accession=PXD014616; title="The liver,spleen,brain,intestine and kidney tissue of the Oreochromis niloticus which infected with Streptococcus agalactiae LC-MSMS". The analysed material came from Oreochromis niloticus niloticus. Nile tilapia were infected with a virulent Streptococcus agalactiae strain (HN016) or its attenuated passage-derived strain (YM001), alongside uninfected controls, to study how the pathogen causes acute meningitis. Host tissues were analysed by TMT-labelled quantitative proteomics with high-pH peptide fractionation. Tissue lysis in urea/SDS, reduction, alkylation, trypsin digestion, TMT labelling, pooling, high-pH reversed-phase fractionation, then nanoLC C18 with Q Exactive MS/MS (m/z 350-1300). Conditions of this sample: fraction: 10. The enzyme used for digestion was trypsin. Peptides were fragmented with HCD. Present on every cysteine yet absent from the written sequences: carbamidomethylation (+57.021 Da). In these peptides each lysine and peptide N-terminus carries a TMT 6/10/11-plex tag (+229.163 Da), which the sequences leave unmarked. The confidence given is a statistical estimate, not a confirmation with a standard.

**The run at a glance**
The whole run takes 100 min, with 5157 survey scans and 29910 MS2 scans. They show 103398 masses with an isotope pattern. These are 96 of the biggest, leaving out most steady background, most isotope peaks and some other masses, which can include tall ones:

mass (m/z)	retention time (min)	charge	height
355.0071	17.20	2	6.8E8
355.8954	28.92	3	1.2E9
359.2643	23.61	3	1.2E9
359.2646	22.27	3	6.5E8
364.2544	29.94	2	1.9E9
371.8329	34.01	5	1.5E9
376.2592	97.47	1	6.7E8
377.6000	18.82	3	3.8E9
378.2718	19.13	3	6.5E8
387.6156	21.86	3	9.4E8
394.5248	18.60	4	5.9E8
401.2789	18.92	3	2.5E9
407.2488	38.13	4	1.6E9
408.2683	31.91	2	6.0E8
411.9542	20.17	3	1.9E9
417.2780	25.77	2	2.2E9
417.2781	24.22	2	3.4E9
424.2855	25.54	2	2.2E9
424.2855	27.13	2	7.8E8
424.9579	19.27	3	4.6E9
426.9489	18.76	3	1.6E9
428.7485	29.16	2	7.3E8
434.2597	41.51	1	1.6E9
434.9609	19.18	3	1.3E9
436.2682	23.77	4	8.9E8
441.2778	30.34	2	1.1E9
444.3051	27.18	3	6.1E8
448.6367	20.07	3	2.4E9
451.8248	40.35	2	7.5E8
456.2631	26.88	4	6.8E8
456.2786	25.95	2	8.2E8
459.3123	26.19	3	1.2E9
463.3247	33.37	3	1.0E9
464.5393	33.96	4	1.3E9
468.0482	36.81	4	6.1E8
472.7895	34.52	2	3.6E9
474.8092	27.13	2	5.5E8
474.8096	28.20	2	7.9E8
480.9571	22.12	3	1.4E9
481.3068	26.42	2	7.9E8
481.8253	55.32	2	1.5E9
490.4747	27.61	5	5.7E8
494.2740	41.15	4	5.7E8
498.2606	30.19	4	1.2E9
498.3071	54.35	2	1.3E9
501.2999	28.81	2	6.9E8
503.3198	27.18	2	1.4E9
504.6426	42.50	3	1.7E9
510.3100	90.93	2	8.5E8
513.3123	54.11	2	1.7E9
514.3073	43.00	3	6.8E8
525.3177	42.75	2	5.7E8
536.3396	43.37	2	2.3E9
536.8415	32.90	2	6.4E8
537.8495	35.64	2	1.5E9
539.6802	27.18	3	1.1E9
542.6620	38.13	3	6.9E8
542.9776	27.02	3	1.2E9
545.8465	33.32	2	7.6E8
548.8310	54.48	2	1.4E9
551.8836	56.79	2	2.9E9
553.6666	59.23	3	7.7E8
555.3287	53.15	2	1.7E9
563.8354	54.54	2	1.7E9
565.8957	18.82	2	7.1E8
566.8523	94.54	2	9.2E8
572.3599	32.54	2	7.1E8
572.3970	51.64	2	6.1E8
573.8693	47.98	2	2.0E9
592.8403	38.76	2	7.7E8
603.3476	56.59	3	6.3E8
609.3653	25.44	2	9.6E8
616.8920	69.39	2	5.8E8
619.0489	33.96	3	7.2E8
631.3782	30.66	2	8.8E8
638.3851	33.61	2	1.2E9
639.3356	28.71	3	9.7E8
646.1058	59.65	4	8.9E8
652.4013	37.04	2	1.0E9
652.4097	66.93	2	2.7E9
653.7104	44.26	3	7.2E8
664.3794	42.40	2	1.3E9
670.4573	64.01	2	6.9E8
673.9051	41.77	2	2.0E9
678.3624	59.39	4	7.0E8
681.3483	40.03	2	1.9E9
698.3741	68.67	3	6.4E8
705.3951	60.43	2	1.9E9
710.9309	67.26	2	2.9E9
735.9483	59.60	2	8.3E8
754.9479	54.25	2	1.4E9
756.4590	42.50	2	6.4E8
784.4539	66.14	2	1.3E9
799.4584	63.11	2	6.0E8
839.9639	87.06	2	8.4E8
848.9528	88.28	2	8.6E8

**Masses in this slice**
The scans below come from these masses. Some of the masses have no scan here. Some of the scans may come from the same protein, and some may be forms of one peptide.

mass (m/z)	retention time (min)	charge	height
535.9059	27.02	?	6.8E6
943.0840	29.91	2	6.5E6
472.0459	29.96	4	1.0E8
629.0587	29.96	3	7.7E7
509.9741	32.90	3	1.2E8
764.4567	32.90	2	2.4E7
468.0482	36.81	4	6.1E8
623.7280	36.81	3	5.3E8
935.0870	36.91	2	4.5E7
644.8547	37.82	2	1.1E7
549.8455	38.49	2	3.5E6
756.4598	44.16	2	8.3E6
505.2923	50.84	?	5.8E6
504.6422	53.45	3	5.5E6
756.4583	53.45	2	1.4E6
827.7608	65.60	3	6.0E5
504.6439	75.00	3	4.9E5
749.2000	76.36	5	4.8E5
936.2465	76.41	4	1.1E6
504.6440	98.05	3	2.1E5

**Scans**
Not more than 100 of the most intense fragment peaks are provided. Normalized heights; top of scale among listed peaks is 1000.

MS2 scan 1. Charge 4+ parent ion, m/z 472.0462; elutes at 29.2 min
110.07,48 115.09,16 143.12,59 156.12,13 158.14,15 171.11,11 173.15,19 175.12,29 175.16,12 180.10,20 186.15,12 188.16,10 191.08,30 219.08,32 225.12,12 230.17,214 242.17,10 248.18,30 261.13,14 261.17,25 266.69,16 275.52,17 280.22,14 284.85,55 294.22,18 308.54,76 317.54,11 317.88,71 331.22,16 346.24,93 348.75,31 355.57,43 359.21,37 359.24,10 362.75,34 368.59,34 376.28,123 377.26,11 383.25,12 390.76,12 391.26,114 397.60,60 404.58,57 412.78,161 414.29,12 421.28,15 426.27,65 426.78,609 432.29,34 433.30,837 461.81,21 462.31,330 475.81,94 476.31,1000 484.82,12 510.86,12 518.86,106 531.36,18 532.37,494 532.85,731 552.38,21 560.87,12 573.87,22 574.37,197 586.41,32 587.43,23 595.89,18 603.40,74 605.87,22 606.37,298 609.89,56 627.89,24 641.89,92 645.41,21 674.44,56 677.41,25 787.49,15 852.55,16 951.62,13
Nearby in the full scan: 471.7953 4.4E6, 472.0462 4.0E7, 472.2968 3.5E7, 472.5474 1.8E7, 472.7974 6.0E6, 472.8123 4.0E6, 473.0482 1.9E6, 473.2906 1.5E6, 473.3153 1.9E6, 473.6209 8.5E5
Peptide: KHGAVIM[+15.9949]AAVGK (99%)
Source protein: a variant or close relative of Hemoglobin subunit alpha-B (LOC109201896, A0A669CMU2)
Identified fragments: 110.07 (immonium H) | 143.12 (int(AV-CO)) | 171.11 (int(AV)) | 191.08 (int(M[+15.9949]A-CO)) | 219.08 (int(M[+15.9949]A)) | 230.17 (cleaved tag) | 242.17 (b2+++) | 261.13 (int(IM[+15.9949])) | 261.17 (b3+++) | 266.69 (y3++) | 284.85 (b4+++) | 294.22 (b1++) | 317.88 (b5+++) | 355.57 (b6+++) | 362.75 (b2++) | 376.28 (y1) | 391.26 (b3++) | 404.58 (b7+++) | 426.78 (b4++) | 433.30 (y2) | 476.31 (b5++) | 532.37 (y3) | 532.85 (b6++) | 587.43 (b1) | 603.40 (y4) | 606.37 (b7++) | 641.89 (b8++) | 674.44 (y5) | 677.41 (b9++) | 852.55 (b4) | 951.62 (b5)

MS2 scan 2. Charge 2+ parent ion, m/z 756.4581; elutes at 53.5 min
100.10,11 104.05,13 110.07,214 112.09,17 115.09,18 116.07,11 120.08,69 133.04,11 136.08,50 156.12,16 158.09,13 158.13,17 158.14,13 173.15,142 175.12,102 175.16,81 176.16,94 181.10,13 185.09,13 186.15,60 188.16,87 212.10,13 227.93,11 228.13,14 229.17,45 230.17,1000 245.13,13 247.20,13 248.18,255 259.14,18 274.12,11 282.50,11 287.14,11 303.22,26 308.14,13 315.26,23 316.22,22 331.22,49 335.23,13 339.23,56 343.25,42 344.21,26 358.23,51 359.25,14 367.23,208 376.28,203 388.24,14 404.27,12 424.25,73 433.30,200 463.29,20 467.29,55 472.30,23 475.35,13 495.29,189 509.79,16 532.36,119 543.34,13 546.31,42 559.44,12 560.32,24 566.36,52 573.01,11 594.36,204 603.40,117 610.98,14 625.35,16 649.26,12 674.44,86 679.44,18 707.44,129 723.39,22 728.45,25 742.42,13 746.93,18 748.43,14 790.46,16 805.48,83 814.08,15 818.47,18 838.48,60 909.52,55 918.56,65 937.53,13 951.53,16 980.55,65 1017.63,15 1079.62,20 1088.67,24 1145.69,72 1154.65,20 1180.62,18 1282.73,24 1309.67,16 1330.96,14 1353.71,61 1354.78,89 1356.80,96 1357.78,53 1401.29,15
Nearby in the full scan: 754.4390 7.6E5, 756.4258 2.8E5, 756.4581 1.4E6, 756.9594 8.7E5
Relative to scan 1, the neutral mass is about 373.25 Da lighter. Recurring here: that scan's y1, y2, y3, y4 and y5.
Peptide: HGAVIMAAVGK (99%)
Source protein: a variant or close relative of Hemoglobin subunit alpha-B (LOC109201896, A0A669CMU2)
Identified fragments: 104.05 (immonium M) | 110.07 (immonium H) | 228.13 (int(GAV)) | 230.17 (cleaved tag) | 245.13 (int(IM)) | 274.12 (int(MAA)) | 339.23 (a1) | 359.25 (y1-NH3) | 367.23 (b1) | 376.28 (y1) | 424.25 (b2) | 433.30 (y2) | 467.29 (a3) | 495.29 (b3) | 532.36 (y3) | 566.36 (a4) | 594.36 (b4) | 603.40 (y4) | 674.44 (y5) | 679.44 (a5) | 707.44 (b5) | 805.48 (y6) | 838.48 (b6) | 909.52 (b7) | 918.56 (y7) | 980.55 (b8) | 1017.63 (y8) | 1079.62 (b9) | 1088.67 (y9) | 1145.69 (y10)

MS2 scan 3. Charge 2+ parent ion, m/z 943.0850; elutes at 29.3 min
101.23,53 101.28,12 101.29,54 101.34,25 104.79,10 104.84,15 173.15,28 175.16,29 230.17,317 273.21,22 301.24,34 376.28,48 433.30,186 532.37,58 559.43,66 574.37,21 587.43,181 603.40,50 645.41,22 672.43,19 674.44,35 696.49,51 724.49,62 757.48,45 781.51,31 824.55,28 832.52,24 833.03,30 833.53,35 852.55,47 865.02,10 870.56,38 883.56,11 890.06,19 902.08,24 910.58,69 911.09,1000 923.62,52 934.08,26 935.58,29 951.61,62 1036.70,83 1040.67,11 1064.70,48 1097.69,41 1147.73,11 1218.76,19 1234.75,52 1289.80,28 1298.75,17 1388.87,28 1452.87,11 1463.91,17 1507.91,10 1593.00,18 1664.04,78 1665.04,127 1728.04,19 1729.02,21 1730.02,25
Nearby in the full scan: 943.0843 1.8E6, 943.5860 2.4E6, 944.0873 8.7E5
Same neutral mass as scan 1, at another charge and at about the same time. Recurring here: scan 1's b1, b4, b5, y1, y2, y3, y4 and y5.
Peptide: KHGAVIM[+15.9949]AAVGK (99%)
Source protein: a variant or close relative of Hemoglobin subunit alpha-B (LOC109201896, A0A669CMU2)
Identified fragments: 230.17 (cleaved tag) | 376.28 (y1) | 433.30 (y2) | 532.37 (y3) | 559.43 (a1) | 587.43 (b1) | 603.40 (y4) | 674.44 (y5) | 696.49 (a2) | 724.49 (b2) | 757.48 (y6-CH4SO) | 781.51 (b3) | 824.55 (a4) | 852.55 (b4) | 870.56 (y7-CH4SO) | 911.09 (parent-CH4SO++) | 923.62 (a5) | 934.08 (parent-H2O++) | 951.61 (b5) | 1036.70 (a6) | 1040.67 (y9-CH4SO) | 1064.70 (b6) | 1097.69 (y10-CH4SO) | 1147.73 (b7-CH4SO) | 1234.75 (y11-CH4SO) | 1298.75 (y11) | 1388.87 (b10-CH4SO) | 1452.87 (b10)

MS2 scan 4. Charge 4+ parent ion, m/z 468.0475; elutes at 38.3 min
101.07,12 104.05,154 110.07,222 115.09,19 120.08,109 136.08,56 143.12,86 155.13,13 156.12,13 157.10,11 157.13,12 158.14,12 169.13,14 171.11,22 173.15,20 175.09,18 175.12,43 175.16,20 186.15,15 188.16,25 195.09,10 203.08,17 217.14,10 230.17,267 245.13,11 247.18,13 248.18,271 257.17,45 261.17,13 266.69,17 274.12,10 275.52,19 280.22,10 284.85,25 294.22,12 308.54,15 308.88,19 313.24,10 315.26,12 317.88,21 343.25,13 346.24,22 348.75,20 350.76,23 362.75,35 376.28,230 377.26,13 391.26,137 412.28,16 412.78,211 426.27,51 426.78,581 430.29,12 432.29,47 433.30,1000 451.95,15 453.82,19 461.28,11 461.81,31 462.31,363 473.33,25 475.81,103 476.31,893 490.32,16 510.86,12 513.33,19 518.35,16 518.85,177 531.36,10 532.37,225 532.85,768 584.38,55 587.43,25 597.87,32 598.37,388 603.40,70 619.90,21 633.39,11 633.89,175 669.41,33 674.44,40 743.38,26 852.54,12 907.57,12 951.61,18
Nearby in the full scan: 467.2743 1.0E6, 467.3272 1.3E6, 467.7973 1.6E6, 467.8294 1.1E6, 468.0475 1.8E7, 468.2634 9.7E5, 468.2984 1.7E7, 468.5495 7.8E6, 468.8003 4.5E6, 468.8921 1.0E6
Relative to scan 3, the neutral mass is about 15.99 Da lighter. The peaks in common include scan 3's b1, b4, b5, y1, y2, y3, y4 and y5.
Peptide: KHGAVIMAAVGK (99%)
Source protein: a variant or close relative of Hemoglobin subunit alpha-B (LOC109201896, A0A669CMU2)
Identified fragments: 104.05 (immonium M) | 110.07 (immonium H) | 143.12 (int(AV-CO)) | 157.10 (int(VG)) | 171.11 (int(AV)) | 175.09 (int(MA-CO)) | 195.09 (int(HG)) | 203.08 (int(MA)) | 217.14 (int(IM-CO)) | 230.17 (cleaved tag) | 245.13 (int(IM)) | 261.17 (b3+++) | 266.69 (y3++) | 274.12 (int(MAA)) | 284.85 (b4+++) | 294.22 (b1++) | 317.88 (b5+++) | 362.75 (b2++) | 376.28 (y1) | 391.26 (b3++) | 426.78 (b4++) | 433.30 (y2) | 476.31 (b5++) | 532.37 (y3) | 532.85 (b6++) | 587.43 (b1) | 598.37 (b7++) | 603.40 (y4) | 633.89 (b8++) | 669.41 (b9++) | 674.44 (y5) | 852.54 (b4) | 951.61 (b5)

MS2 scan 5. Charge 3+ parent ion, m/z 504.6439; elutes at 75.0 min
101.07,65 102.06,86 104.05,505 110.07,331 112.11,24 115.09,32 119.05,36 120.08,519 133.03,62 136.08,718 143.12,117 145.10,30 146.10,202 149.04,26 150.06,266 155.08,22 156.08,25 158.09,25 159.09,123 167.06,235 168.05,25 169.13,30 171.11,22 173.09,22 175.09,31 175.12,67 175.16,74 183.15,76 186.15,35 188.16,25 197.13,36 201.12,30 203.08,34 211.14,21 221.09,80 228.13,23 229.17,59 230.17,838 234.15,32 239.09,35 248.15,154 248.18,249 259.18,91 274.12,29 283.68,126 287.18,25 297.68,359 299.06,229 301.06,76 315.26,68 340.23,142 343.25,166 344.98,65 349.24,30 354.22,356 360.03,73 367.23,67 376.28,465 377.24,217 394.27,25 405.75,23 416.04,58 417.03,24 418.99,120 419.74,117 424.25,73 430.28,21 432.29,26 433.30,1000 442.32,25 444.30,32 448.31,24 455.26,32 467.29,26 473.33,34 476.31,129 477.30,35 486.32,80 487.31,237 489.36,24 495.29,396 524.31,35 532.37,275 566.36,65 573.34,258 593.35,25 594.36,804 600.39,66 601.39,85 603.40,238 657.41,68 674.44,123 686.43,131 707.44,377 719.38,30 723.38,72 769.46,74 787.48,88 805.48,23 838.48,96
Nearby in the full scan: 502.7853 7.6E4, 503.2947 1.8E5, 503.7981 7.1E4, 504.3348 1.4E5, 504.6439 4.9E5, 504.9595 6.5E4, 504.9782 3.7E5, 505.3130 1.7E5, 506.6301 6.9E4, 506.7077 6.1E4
Same neutral mass as scan 2, in a different charge state, but 22 min later. Shared peaks include that scan's b5, b6, y1, y2, y3, y4, y5 and y6.
Peptide: HGAVIMAAVGK (99%)
Source protein: a variant or close relative of Hemoglobin subunit alpha-B (LOC109201896, A0A669CMU2)
Identified fragments: 104.05 (immonium M) | 110.07 (immonium H) | 143.12 (int(AV-CO)) | 171.11 (int(AV)) | 175.09 (int(MA-CO)) | 203.08 (int(MA)) | 228.13 (int(GAV)) | 230.17 (cleaved tag) | 248.15 (b3++) | 274.12 (int(MAA)) | 297.68 (b4++) | 354.22 (b5++) | 367.23 (b1) | 376.28 (y1) | 419.74 (b6++) | 424.25 (b2) | 433.30 (y2) | 455.26 (b7++) | 467.29 (a3) | 495.29 (b3) | 532.37 (y3) | 566.36 (a4) | 573.34 (y10++) | 594.36 (b4) | 603.40 (y4) | 657.41 (y5-NH3) | 674.44 (y5) | 707.44 (b5) | 805.48 (y6) | 838.48 (b6)

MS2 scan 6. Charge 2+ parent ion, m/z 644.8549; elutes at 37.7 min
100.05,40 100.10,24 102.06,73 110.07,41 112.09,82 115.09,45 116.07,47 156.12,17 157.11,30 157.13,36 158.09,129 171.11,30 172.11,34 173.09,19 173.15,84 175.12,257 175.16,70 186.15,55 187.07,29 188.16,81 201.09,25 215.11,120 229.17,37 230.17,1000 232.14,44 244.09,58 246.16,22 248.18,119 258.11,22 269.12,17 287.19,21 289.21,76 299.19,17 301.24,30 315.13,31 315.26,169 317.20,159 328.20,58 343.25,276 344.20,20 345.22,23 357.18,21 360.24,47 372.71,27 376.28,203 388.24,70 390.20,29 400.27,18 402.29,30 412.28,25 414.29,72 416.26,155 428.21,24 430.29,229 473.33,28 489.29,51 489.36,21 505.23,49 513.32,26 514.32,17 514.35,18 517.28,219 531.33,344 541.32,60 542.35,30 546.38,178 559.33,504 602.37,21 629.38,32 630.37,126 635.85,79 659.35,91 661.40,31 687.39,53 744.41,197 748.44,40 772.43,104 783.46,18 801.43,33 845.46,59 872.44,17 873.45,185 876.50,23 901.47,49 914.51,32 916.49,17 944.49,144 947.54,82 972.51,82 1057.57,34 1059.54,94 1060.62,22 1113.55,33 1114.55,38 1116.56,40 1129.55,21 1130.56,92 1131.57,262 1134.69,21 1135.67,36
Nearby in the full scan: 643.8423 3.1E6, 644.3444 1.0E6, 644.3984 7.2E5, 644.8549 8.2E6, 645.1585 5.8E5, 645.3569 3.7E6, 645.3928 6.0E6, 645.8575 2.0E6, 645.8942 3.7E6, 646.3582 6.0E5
Peptide: SAEIGGEALGR (99%)
Source protein: a variant or close relative of Hemoglobin subunit alpha-B (LOC109201896, A0A669CMU2)
Identified fragments: 102.06 (immonium E) | 112.09 (immonium R-NH3) | 157.11 (y1-H2O) | 158.09 (y1-NH3) | 175.12 (y1) | 215.11 (y2-NH3) | 230.17 (cleaved tag) | 232.14 (y2) | 244.09 (int(GGE)) | 258.11 (int(GEA)) | 289.21 (a1) | 315.13 (int(GGEA)) | 317.20 (b1) | 328.20 (y3-NH3) | 345.22 (y3) | 357.18 (int(EIGG)) | 360.24 (a2) | 388.24 (b2) | 416.26 (y4) | 489.29 (a3) | 517.28 (b3) | 602.37 (a4) | 630.37 (b4) | 635.85 (parent-H2O++) | 659.35 (y7) | 687.39 (b5) | 744.41 (b6) | 772.43 (y8) | 845.46 (a7) | 873.45 (b7) | 901.47 (y9) | 916.49 (a8) | 944.49 (b8) | 972.51 (y10) | 1057.57 (b9)

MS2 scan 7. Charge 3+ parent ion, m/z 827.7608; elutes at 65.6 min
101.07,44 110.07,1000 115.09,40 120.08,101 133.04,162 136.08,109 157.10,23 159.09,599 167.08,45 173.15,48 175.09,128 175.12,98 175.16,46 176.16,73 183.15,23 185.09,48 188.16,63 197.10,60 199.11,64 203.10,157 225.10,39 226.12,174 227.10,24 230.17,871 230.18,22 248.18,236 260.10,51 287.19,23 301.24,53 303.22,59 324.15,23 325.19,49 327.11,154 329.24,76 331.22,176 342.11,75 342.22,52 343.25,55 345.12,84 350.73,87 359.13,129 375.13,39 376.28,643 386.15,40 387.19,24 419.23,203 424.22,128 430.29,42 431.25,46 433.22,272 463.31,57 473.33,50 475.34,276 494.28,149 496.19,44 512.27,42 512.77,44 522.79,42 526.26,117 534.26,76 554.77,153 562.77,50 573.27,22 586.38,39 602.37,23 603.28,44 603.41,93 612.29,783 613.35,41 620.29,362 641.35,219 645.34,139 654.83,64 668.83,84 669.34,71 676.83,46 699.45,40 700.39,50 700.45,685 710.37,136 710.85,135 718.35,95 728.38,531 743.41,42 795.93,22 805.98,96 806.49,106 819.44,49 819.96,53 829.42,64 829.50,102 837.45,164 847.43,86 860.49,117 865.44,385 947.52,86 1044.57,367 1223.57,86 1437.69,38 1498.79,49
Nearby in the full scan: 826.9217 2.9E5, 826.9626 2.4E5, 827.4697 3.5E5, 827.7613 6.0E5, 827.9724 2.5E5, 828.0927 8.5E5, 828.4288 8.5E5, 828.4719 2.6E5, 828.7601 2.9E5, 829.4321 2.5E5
Peptide: TYFSHWGDLTPSCPQVK (99%)
Source protein: a variant or close relative of Hemoglobin subunit alpha-B (LOC109201896, A0A669CMU2)
Identified fragments: 101.07 (immonium Q) | 110.07 (immonium H) | 120.08 (immonium F) | 133.04 (immonium C(cam)) | 136.08 (immonium Y) | 157.10 (int(PS-CO)) | 159.09 (immonium W) | 167.08 (int(PS-H2O)) | 185.09 (int(PS)) | 197.10 (int(SH-CO)) | 199.11 (int(TP)) | 225.10 (int(SH)) | 226.12 (int(PQ)) | 230.17 (cleaved tag) | 303.22 (a1) | 324.15 (int(HW)) | 325.19 (int(PQV)) | 327.11 (int(PSC-H2O)) | 331.22 (b1) | 342.22 (y4-NH3++) | 345.12 (int(PSC)) | 350.73 (y4++) | 359.13 (int(WGD)) | 376.28 (y1) | 386.15 (int(CPQ)) | 387.19 (int(GDLT)) | 424.22 (b5-H2O++) | 433.22 (b5++) | 475.34 (y2) | 494.28 (b2) | 496.19 (int(HWGD)) | 522.79 (y7++) | 526.26 (b6++) | 554.77 (b7++) | 586.38 (y3-NH3) | 603.28 (b8-H2O++) | 612.29 (b8++) | 613.35 (a3) | 641.35 (b3) | 668.83 (b9++) | 700.39 (a4) | 700.45 (y4) | 710.37 (b4-H2O) | 728.38 (b4) | 837.45 (a5) | 847.43 (b5-H2O) | 860.49 (y5) | 865.44 (b5) | 947.52 (y6) | 1044.57 (y7) | 1223.57 (b8) | 1437.69 (b10)

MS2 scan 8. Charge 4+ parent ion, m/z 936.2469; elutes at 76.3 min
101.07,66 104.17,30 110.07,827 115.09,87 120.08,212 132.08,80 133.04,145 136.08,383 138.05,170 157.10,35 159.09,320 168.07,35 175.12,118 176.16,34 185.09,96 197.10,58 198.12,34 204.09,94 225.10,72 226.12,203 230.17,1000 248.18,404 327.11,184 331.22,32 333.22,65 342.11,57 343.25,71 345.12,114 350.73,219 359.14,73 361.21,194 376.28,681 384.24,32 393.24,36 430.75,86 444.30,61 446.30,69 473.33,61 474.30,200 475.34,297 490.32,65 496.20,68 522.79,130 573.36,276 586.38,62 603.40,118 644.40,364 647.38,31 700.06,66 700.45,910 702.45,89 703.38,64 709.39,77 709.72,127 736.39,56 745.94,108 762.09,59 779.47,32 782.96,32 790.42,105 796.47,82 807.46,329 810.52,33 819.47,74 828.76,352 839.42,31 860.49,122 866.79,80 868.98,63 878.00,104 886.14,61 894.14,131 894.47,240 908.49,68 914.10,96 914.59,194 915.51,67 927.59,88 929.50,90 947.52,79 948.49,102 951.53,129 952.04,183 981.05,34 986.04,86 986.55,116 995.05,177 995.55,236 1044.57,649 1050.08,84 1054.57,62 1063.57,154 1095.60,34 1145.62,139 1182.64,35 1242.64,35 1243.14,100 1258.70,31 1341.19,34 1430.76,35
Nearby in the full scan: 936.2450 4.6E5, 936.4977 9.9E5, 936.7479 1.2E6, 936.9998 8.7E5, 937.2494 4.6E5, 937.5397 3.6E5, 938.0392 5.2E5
Relative to scan 7, this peptide measures about 1260.70 Da heavier. Shared peaks include scan 7's y1, y2, y4, y4++, y5, y6, y7 and y7++. Moved by the same mass, divided by the ion's charge: scan 7's b5++ to 1063.57 (b14++ here), b8++ to 1242.64 (b17++ here).
Peptide: MLVAYPQTKTYFSHWGDLTPSCPQVK (99%)
Source protein: a variant or close relative of Hemoglobin subunit alpha-B (LOC109201896, A0A669CMU2)
Identified fragments: 101.07 (immonium Q) | 110.07 (immonium H) | 120.08 (immonium F) | 133.04 (immonium C(cam)) | 136.08 (immonium Y) | 157.10 (int(PS-CO)) | 159.09 (immonium W) | 185.09 (int(PS)) | 197.10 (int(SH-CO)) | 198.12 (int(PQ-CO)) | 225.10 (int(SH)) | 226.12 (int(PQ)) | 230.17 (cleaved tag) | 327.11 (int(PSC-H2O)) | 333.22 (a1) | 345.12 (int(PSC)) | 350.73 (y4++) | 359.14 (int(WGD)) | 361.21 (b1) | 376.28 (y1) | 430.75 (y5++) | 446.30 (a2) | 474.30 (b2) | 475.34 (y2) | 496.20 (int(HWGD)) | 522.79 (y7++) | 573.36 (b3) | 586.38 (y3-NH3) | 603.40 (y3) | 644.40 (b4) | 700.45 (y4) | 709.39 (b14+++) | 709.72 (b14+++ isotope) | 745.94 (b9++) | 779.47 (a5) | 790.42 (b16+++) | 796.47 (b10++) | 807.46 (b5) | 828.76 (b17+++) | 860.49 (y5) | 878.00 (b11++) | 947.52 (y6) | 951.53 (b12++) | 952.04 (b12++ isotope) | 986.04 (b13-H2O++) | 986.55 (b13-H2O++ isotope) | 995.05 (b13++) | 995.55 (b13++ isotope) | 1044.57 (y7) | 1054.57 (b14-H2O++) | 1063.57 (b14++) | 1145.62 (y8) | 1242.64 (b17++) | 1243.14 (b17++ isotope) | 1258.70 (y9) | 1341.19 (b19-NH3++) | 1430.76 (y11)

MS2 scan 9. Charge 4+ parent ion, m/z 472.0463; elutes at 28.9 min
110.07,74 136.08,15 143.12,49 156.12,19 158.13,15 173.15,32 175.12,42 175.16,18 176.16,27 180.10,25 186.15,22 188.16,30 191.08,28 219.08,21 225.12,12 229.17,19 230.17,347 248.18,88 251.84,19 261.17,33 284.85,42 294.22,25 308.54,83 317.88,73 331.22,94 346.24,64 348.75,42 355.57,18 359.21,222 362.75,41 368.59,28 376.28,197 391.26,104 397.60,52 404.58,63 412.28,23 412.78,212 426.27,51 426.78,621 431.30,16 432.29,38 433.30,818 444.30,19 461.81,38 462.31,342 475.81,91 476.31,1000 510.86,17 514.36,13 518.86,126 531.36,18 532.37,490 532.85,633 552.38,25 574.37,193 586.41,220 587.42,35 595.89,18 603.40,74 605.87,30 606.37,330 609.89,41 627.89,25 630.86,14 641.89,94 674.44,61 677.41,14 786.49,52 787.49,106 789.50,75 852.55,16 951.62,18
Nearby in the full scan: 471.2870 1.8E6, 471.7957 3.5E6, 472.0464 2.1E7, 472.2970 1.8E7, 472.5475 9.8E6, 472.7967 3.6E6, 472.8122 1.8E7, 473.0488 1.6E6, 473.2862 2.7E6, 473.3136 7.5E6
Same precursor as scan 1 and at about the same time. The peaks in common include scan 1's b7+++, b8++, b9++, y1, y2, y3, y4 and y5.
Peptide: KHGAVIM[+15.9949]AAVGK (99%)
Source protein: a variant or close relative of Hemoglobin subunit alpha-B (LOC109201896, A0A669CMU2)
Identified fragments: 110.07 (immonium H) | 191.08 (int(M[+15.9949]A-CO)) | 219.08 (int(M[+15.9949]A)) | 230.17 (cleaved tag) | 261.17 (b3+++) | 284.85 (b4+++) | 294.22 (b1++) | 317.88 (b5+++) | 355.57 (b6+++) | 362.75 (b2++) | 376.28 (y1) | 391.26 (b3++) | 404.58 (b7+++) | 426.78 (b4++) | 433.30 (y2) | 476.31 (b5++) | 514.36 (y3-H2O) | 532.37 (y3) | 532.85 (b6++) | 587.42 (b1) | 603.40 (y4) | 606.37 (b7++) | 641.89 (b8++) | 674.44 (y5) | 677.41 (b9++) | 852.55 (b4) | 951.62 (b5)

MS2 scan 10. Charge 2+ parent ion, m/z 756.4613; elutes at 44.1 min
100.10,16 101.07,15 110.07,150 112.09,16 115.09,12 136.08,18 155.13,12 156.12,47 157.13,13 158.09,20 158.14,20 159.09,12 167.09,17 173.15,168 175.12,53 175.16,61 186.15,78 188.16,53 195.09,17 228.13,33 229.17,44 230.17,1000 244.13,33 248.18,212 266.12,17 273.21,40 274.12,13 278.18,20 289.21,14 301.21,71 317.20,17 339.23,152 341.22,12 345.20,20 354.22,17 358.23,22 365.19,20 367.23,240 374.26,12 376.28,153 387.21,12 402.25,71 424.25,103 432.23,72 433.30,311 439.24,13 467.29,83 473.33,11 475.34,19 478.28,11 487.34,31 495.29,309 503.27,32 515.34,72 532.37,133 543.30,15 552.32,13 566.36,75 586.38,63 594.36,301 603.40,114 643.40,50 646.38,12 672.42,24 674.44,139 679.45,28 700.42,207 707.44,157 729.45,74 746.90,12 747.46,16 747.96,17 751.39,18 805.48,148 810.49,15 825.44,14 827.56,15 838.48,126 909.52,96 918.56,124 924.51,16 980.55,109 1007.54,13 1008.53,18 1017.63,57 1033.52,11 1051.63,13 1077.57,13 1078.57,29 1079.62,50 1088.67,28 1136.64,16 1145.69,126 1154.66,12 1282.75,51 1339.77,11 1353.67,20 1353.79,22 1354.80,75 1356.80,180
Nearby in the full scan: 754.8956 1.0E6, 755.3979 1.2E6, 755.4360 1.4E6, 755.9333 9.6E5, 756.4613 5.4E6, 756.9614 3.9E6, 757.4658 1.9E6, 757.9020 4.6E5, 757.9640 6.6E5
Same neutral mass as scan 5, in a different charge state, but 31 min earlier. Recurring here: that scan's b5++, b6, y1, y2, y3, y4, y5 and y6.
Peptide: HGAVIMAAVGK (99%)
Source protein: a variant or close relative of Hemoglobin subunit alpha-B (LOC109201896, A0A669CMU2)
Identified fragments: 110.07 (immonium H) | 228.13 (int(GAV)) | 230.17 (cleaved tag) | 274.12 (int(MAA)) | 339.23 (a1) | 341.22 (int(GAVI)) | 354.22 (b5++) | 367.23 (b1) | 376.28 (y1) | 387.21 (int(IMAA)) | 424.25 (b2) | 433.30 (y2) | 467.29 (a3) | 495.29 (b3) | 515.34 (y3-NH3) | 532.37 (y3) | 566.36 (a4) | 586.38 (y4-NH3) | 594.36 (b4) | 603.40 (y4) | 674.44 (y5) | 679.45 (a5) | 707.44 (b5) | 747.46 (parent-H2O++) | 747.96 (parent-H2O++ isotope) | 805.48 (y6) | 810.49 (a6) | 838.48 (b6) | 909.52 (b7) | 918.56 (y7) | 980.55 (b8) | 1017.63 (y8) | 1051.63 (a9) | 1079.62 (b9) | 1088.67 (y9) | 1136.64 (b10) | 1145.69 (y10)

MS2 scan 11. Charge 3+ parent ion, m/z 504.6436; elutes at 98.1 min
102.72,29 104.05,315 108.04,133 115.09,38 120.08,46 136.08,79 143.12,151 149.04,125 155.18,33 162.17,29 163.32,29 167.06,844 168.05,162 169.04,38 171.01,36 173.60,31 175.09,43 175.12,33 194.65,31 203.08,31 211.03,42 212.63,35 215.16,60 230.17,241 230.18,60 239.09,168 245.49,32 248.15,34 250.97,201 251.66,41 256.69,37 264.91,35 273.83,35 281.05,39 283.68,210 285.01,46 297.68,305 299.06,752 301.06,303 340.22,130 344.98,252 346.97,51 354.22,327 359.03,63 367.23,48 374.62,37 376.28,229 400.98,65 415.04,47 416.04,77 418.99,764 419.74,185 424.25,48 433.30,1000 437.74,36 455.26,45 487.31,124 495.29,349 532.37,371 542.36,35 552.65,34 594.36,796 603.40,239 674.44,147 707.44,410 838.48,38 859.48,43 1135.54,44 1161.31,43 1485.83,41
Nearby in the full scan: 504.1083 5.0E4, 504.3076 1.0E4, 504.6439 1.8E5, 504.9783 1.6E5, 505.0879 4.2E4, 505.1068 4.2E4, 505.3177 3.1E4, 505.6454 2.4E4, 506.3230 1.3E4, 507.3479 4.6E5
The same precursor as scan 5, but 23 min later. The peaks in common include that scan's b6, b6++, b7++, y1, y2, y3, y4 and y5.
Peptide: HGAVIMAAVGK (99%)
Source protein: a variant or close relative of Hemoglobin subunit alpha-B (LOC109201896, A0A669CMU2)
Identified fragments: 104.05 (immonium M) | 175.09 (int(MA-CO)) | 203.08 (int(MA)) | 212.63 (b2++) | 230.17 (cleaved tag) | 248.15 (b3++) | 297.68 (b4++) | 354.22 (b5++) | 367.23 (b1) | 376.28 (y1) | 419.74 (b6++) | 424.25 (b2) | 433.30 (y2) | 455.26 (b7++) | 495.29 (b3) | 532.37 (y3) | 594.36 (b4) | 603.40 (y4) | 674.44 (y5) | 707.44 (b5) | 838.48 (b6)

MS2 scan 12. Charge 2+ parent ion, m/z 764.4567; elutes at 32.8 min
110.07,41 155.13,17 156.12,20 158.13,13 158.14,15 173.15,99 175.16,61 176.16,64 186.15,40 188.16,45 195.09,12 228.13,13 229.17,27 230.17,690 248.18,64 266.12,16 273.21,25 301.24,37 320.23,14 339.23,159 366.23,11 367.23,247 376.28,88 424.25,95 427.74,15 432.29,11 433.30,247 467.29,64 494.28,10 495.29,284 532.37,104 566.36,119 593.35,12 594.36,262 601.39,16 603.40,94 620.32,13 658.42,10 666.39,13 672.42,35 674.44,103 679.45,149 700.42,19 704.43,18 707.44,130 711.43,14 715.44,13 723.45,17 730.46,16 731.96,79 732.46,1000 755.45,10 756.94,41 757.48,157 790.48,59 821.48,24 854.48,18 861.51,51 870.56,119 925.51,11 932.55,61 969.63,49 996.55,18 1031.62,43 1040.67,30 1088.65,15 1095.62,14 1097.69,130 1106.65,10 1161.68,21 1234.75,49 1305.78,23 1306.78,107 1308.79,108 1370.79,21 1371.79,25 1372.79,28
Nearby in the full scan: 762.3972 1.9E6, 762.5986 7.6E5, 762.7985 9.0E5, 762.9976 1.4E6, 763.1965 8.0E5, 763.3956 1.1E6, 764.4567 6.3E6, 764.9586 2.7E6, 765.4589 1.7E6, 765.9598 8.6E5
Relative to scan 5, the neutral mass is about 15.99 Da heavier. Recurring here: that scan's b3, b4, b5, y1, y2, y3, y4 and y5. Shifted by that mass, divided by the ion's charge: scan 5's b6 to 854.48, b6++ to 427.74, y6 to 821.48.
Peptide: HGAVIM[+15.9949]AAVGK (99%)
Source protein: a variant or close relative of Hemoglobin subunit alpha-B (LOC109201896, A0A669CMU2)
Identified fragments: 110.07 (immonium H) | 228.13 (int(GAV)) | 230.17 (cleaved tag) | 339.23 (a1) | 367.23 (b1) | 376.28 (y1) | 424.25 (b2) | 427.74 (b6++) | 433.30 (y2) | 467.29 (a3) | 495.29 (b3) | 532.37 (y3) | 566.36 (a4) | 594.36 (b4) | 603.40 (y4) | 674.44 (y5) | 679.45 (a5) | 707.44 (b5) | 732.46 (parent-CH4SO++) | 755.45 (parent-H2O++) | 757.48 (y6-CH4SO) | 790.48 (b6-CH4SO) | 821.48 (y6) | 854.48 (b6) | 861.51 (b7-CH4SO) | 870.56 (y7-CH4SO) | 925.51 (b7) | 932.55 (b8-CH4SO) | 969.63 (y8-CH4SO) | 996.55 (b8) | 1031.62 (b9-CH4SO) | 1040.67 (y9-CH4SO) | 1088.65 (b10-CH4SO) | 1095.62 (b9) | 1097.69 (y10-CH4SO) | 1161.68 (y10)

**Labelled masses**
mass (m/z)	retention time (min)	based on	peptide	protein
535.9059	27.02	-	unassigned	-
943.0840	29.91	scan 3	KHGAVIM[+15.9949]AAVGK	a variant or close relative of Hemoglobin subunit alpha-B (A0A669CMU2)
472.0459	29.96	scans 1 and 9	KHGAVIM[+15.9949]AAVGK	a variant or close relative of Hemoglobin subunit alpha-B (A0A669CMU2)
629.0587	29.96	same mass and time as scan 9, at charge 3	KHGAVIM[+15.9949]AAVGK	a variant or close relative of Hemoglobin subunit alpha-B (A0A669CMU2)
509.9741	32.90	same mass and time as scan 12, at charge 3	HGAVIM[+15.9949]AAVGK	a variant or close relative of Hemoglobin subunit alpha-B (A0A669CMU2)
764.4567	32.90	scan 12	HGAVIM[+15.9949]AAVGK	a variant or close relative of Hemoglobin subunit alpha-B (A0A669CMU2)
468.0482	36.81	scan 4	KHGAVIMAAVGK	a variant or close relative of Hemoglobin subunit alpha-B (A0A669CMU2)
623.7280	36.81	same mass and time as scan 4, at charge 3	KHGAVIMAAVGK	a variant or close relative of Hemoglobin subunit alpha-B (A0A669CMU2)
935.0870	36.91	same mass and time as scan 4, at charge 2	KHGAVIMAAVGK	a variant or close relative of Hemoglobin subunit alpha-B (A0A669CMU2)
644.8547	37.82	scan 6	SAEIGGEALGR	a variant or close relative of Hemoglobin subunit alpha-B (A0A669CMU2)
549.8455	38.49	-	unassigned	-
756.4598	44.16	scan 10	HGAVIMAAVGK	a variant or close relative of Hemoglobin subunit alpha-B (A0A669CMU2)
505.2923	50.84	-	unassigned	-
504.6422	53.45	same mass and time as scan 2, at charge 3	HGAVIMAAVGK	a variant or close relative of Hemoglobin subunit alpha-B (A0A669CMU2)
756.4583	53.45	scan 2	HGAVIMAAVGK	a variant or close relative of Hemoglobin subunit alpha-B (A0A669CMU2)
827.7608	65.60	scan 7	TYFSHWGDLTPSCPQVK	a variant or close relative of Hemoglobin subunit alpha-B (A0A669CMU2)
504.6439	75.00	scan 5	HGAVIMAAVGK	a variant or close relative of Hemoglobin subunit alpha-B (A0A669CMU2)
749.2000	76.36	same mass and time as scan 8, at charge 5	MLVAYPQTKTYFSHWGDLTPSCPQVK	a variant or close relative of Hemoglobin subunit alpha-B (A0A669CMU2)
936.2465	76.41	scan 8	MLVAYPQTKTYFSHWGDLTPSCPQVK	a variant or close relative of Hemoglobin subunit alpha-B (A0A669CMU2)
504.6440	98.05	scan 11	HGAVIMAAVGK	a variant or close relative of Hemoglobin subunit alpha-B (A0A669CMU2)

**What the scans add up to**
- Scans 1, 2, 3, 4, 5, 6, 7, 8, 9, 10, 11 and 12: 5 peptides of Hemoglobin subunit alpha-B (LOC109201896, A0A669CMU2) or of its close relatives.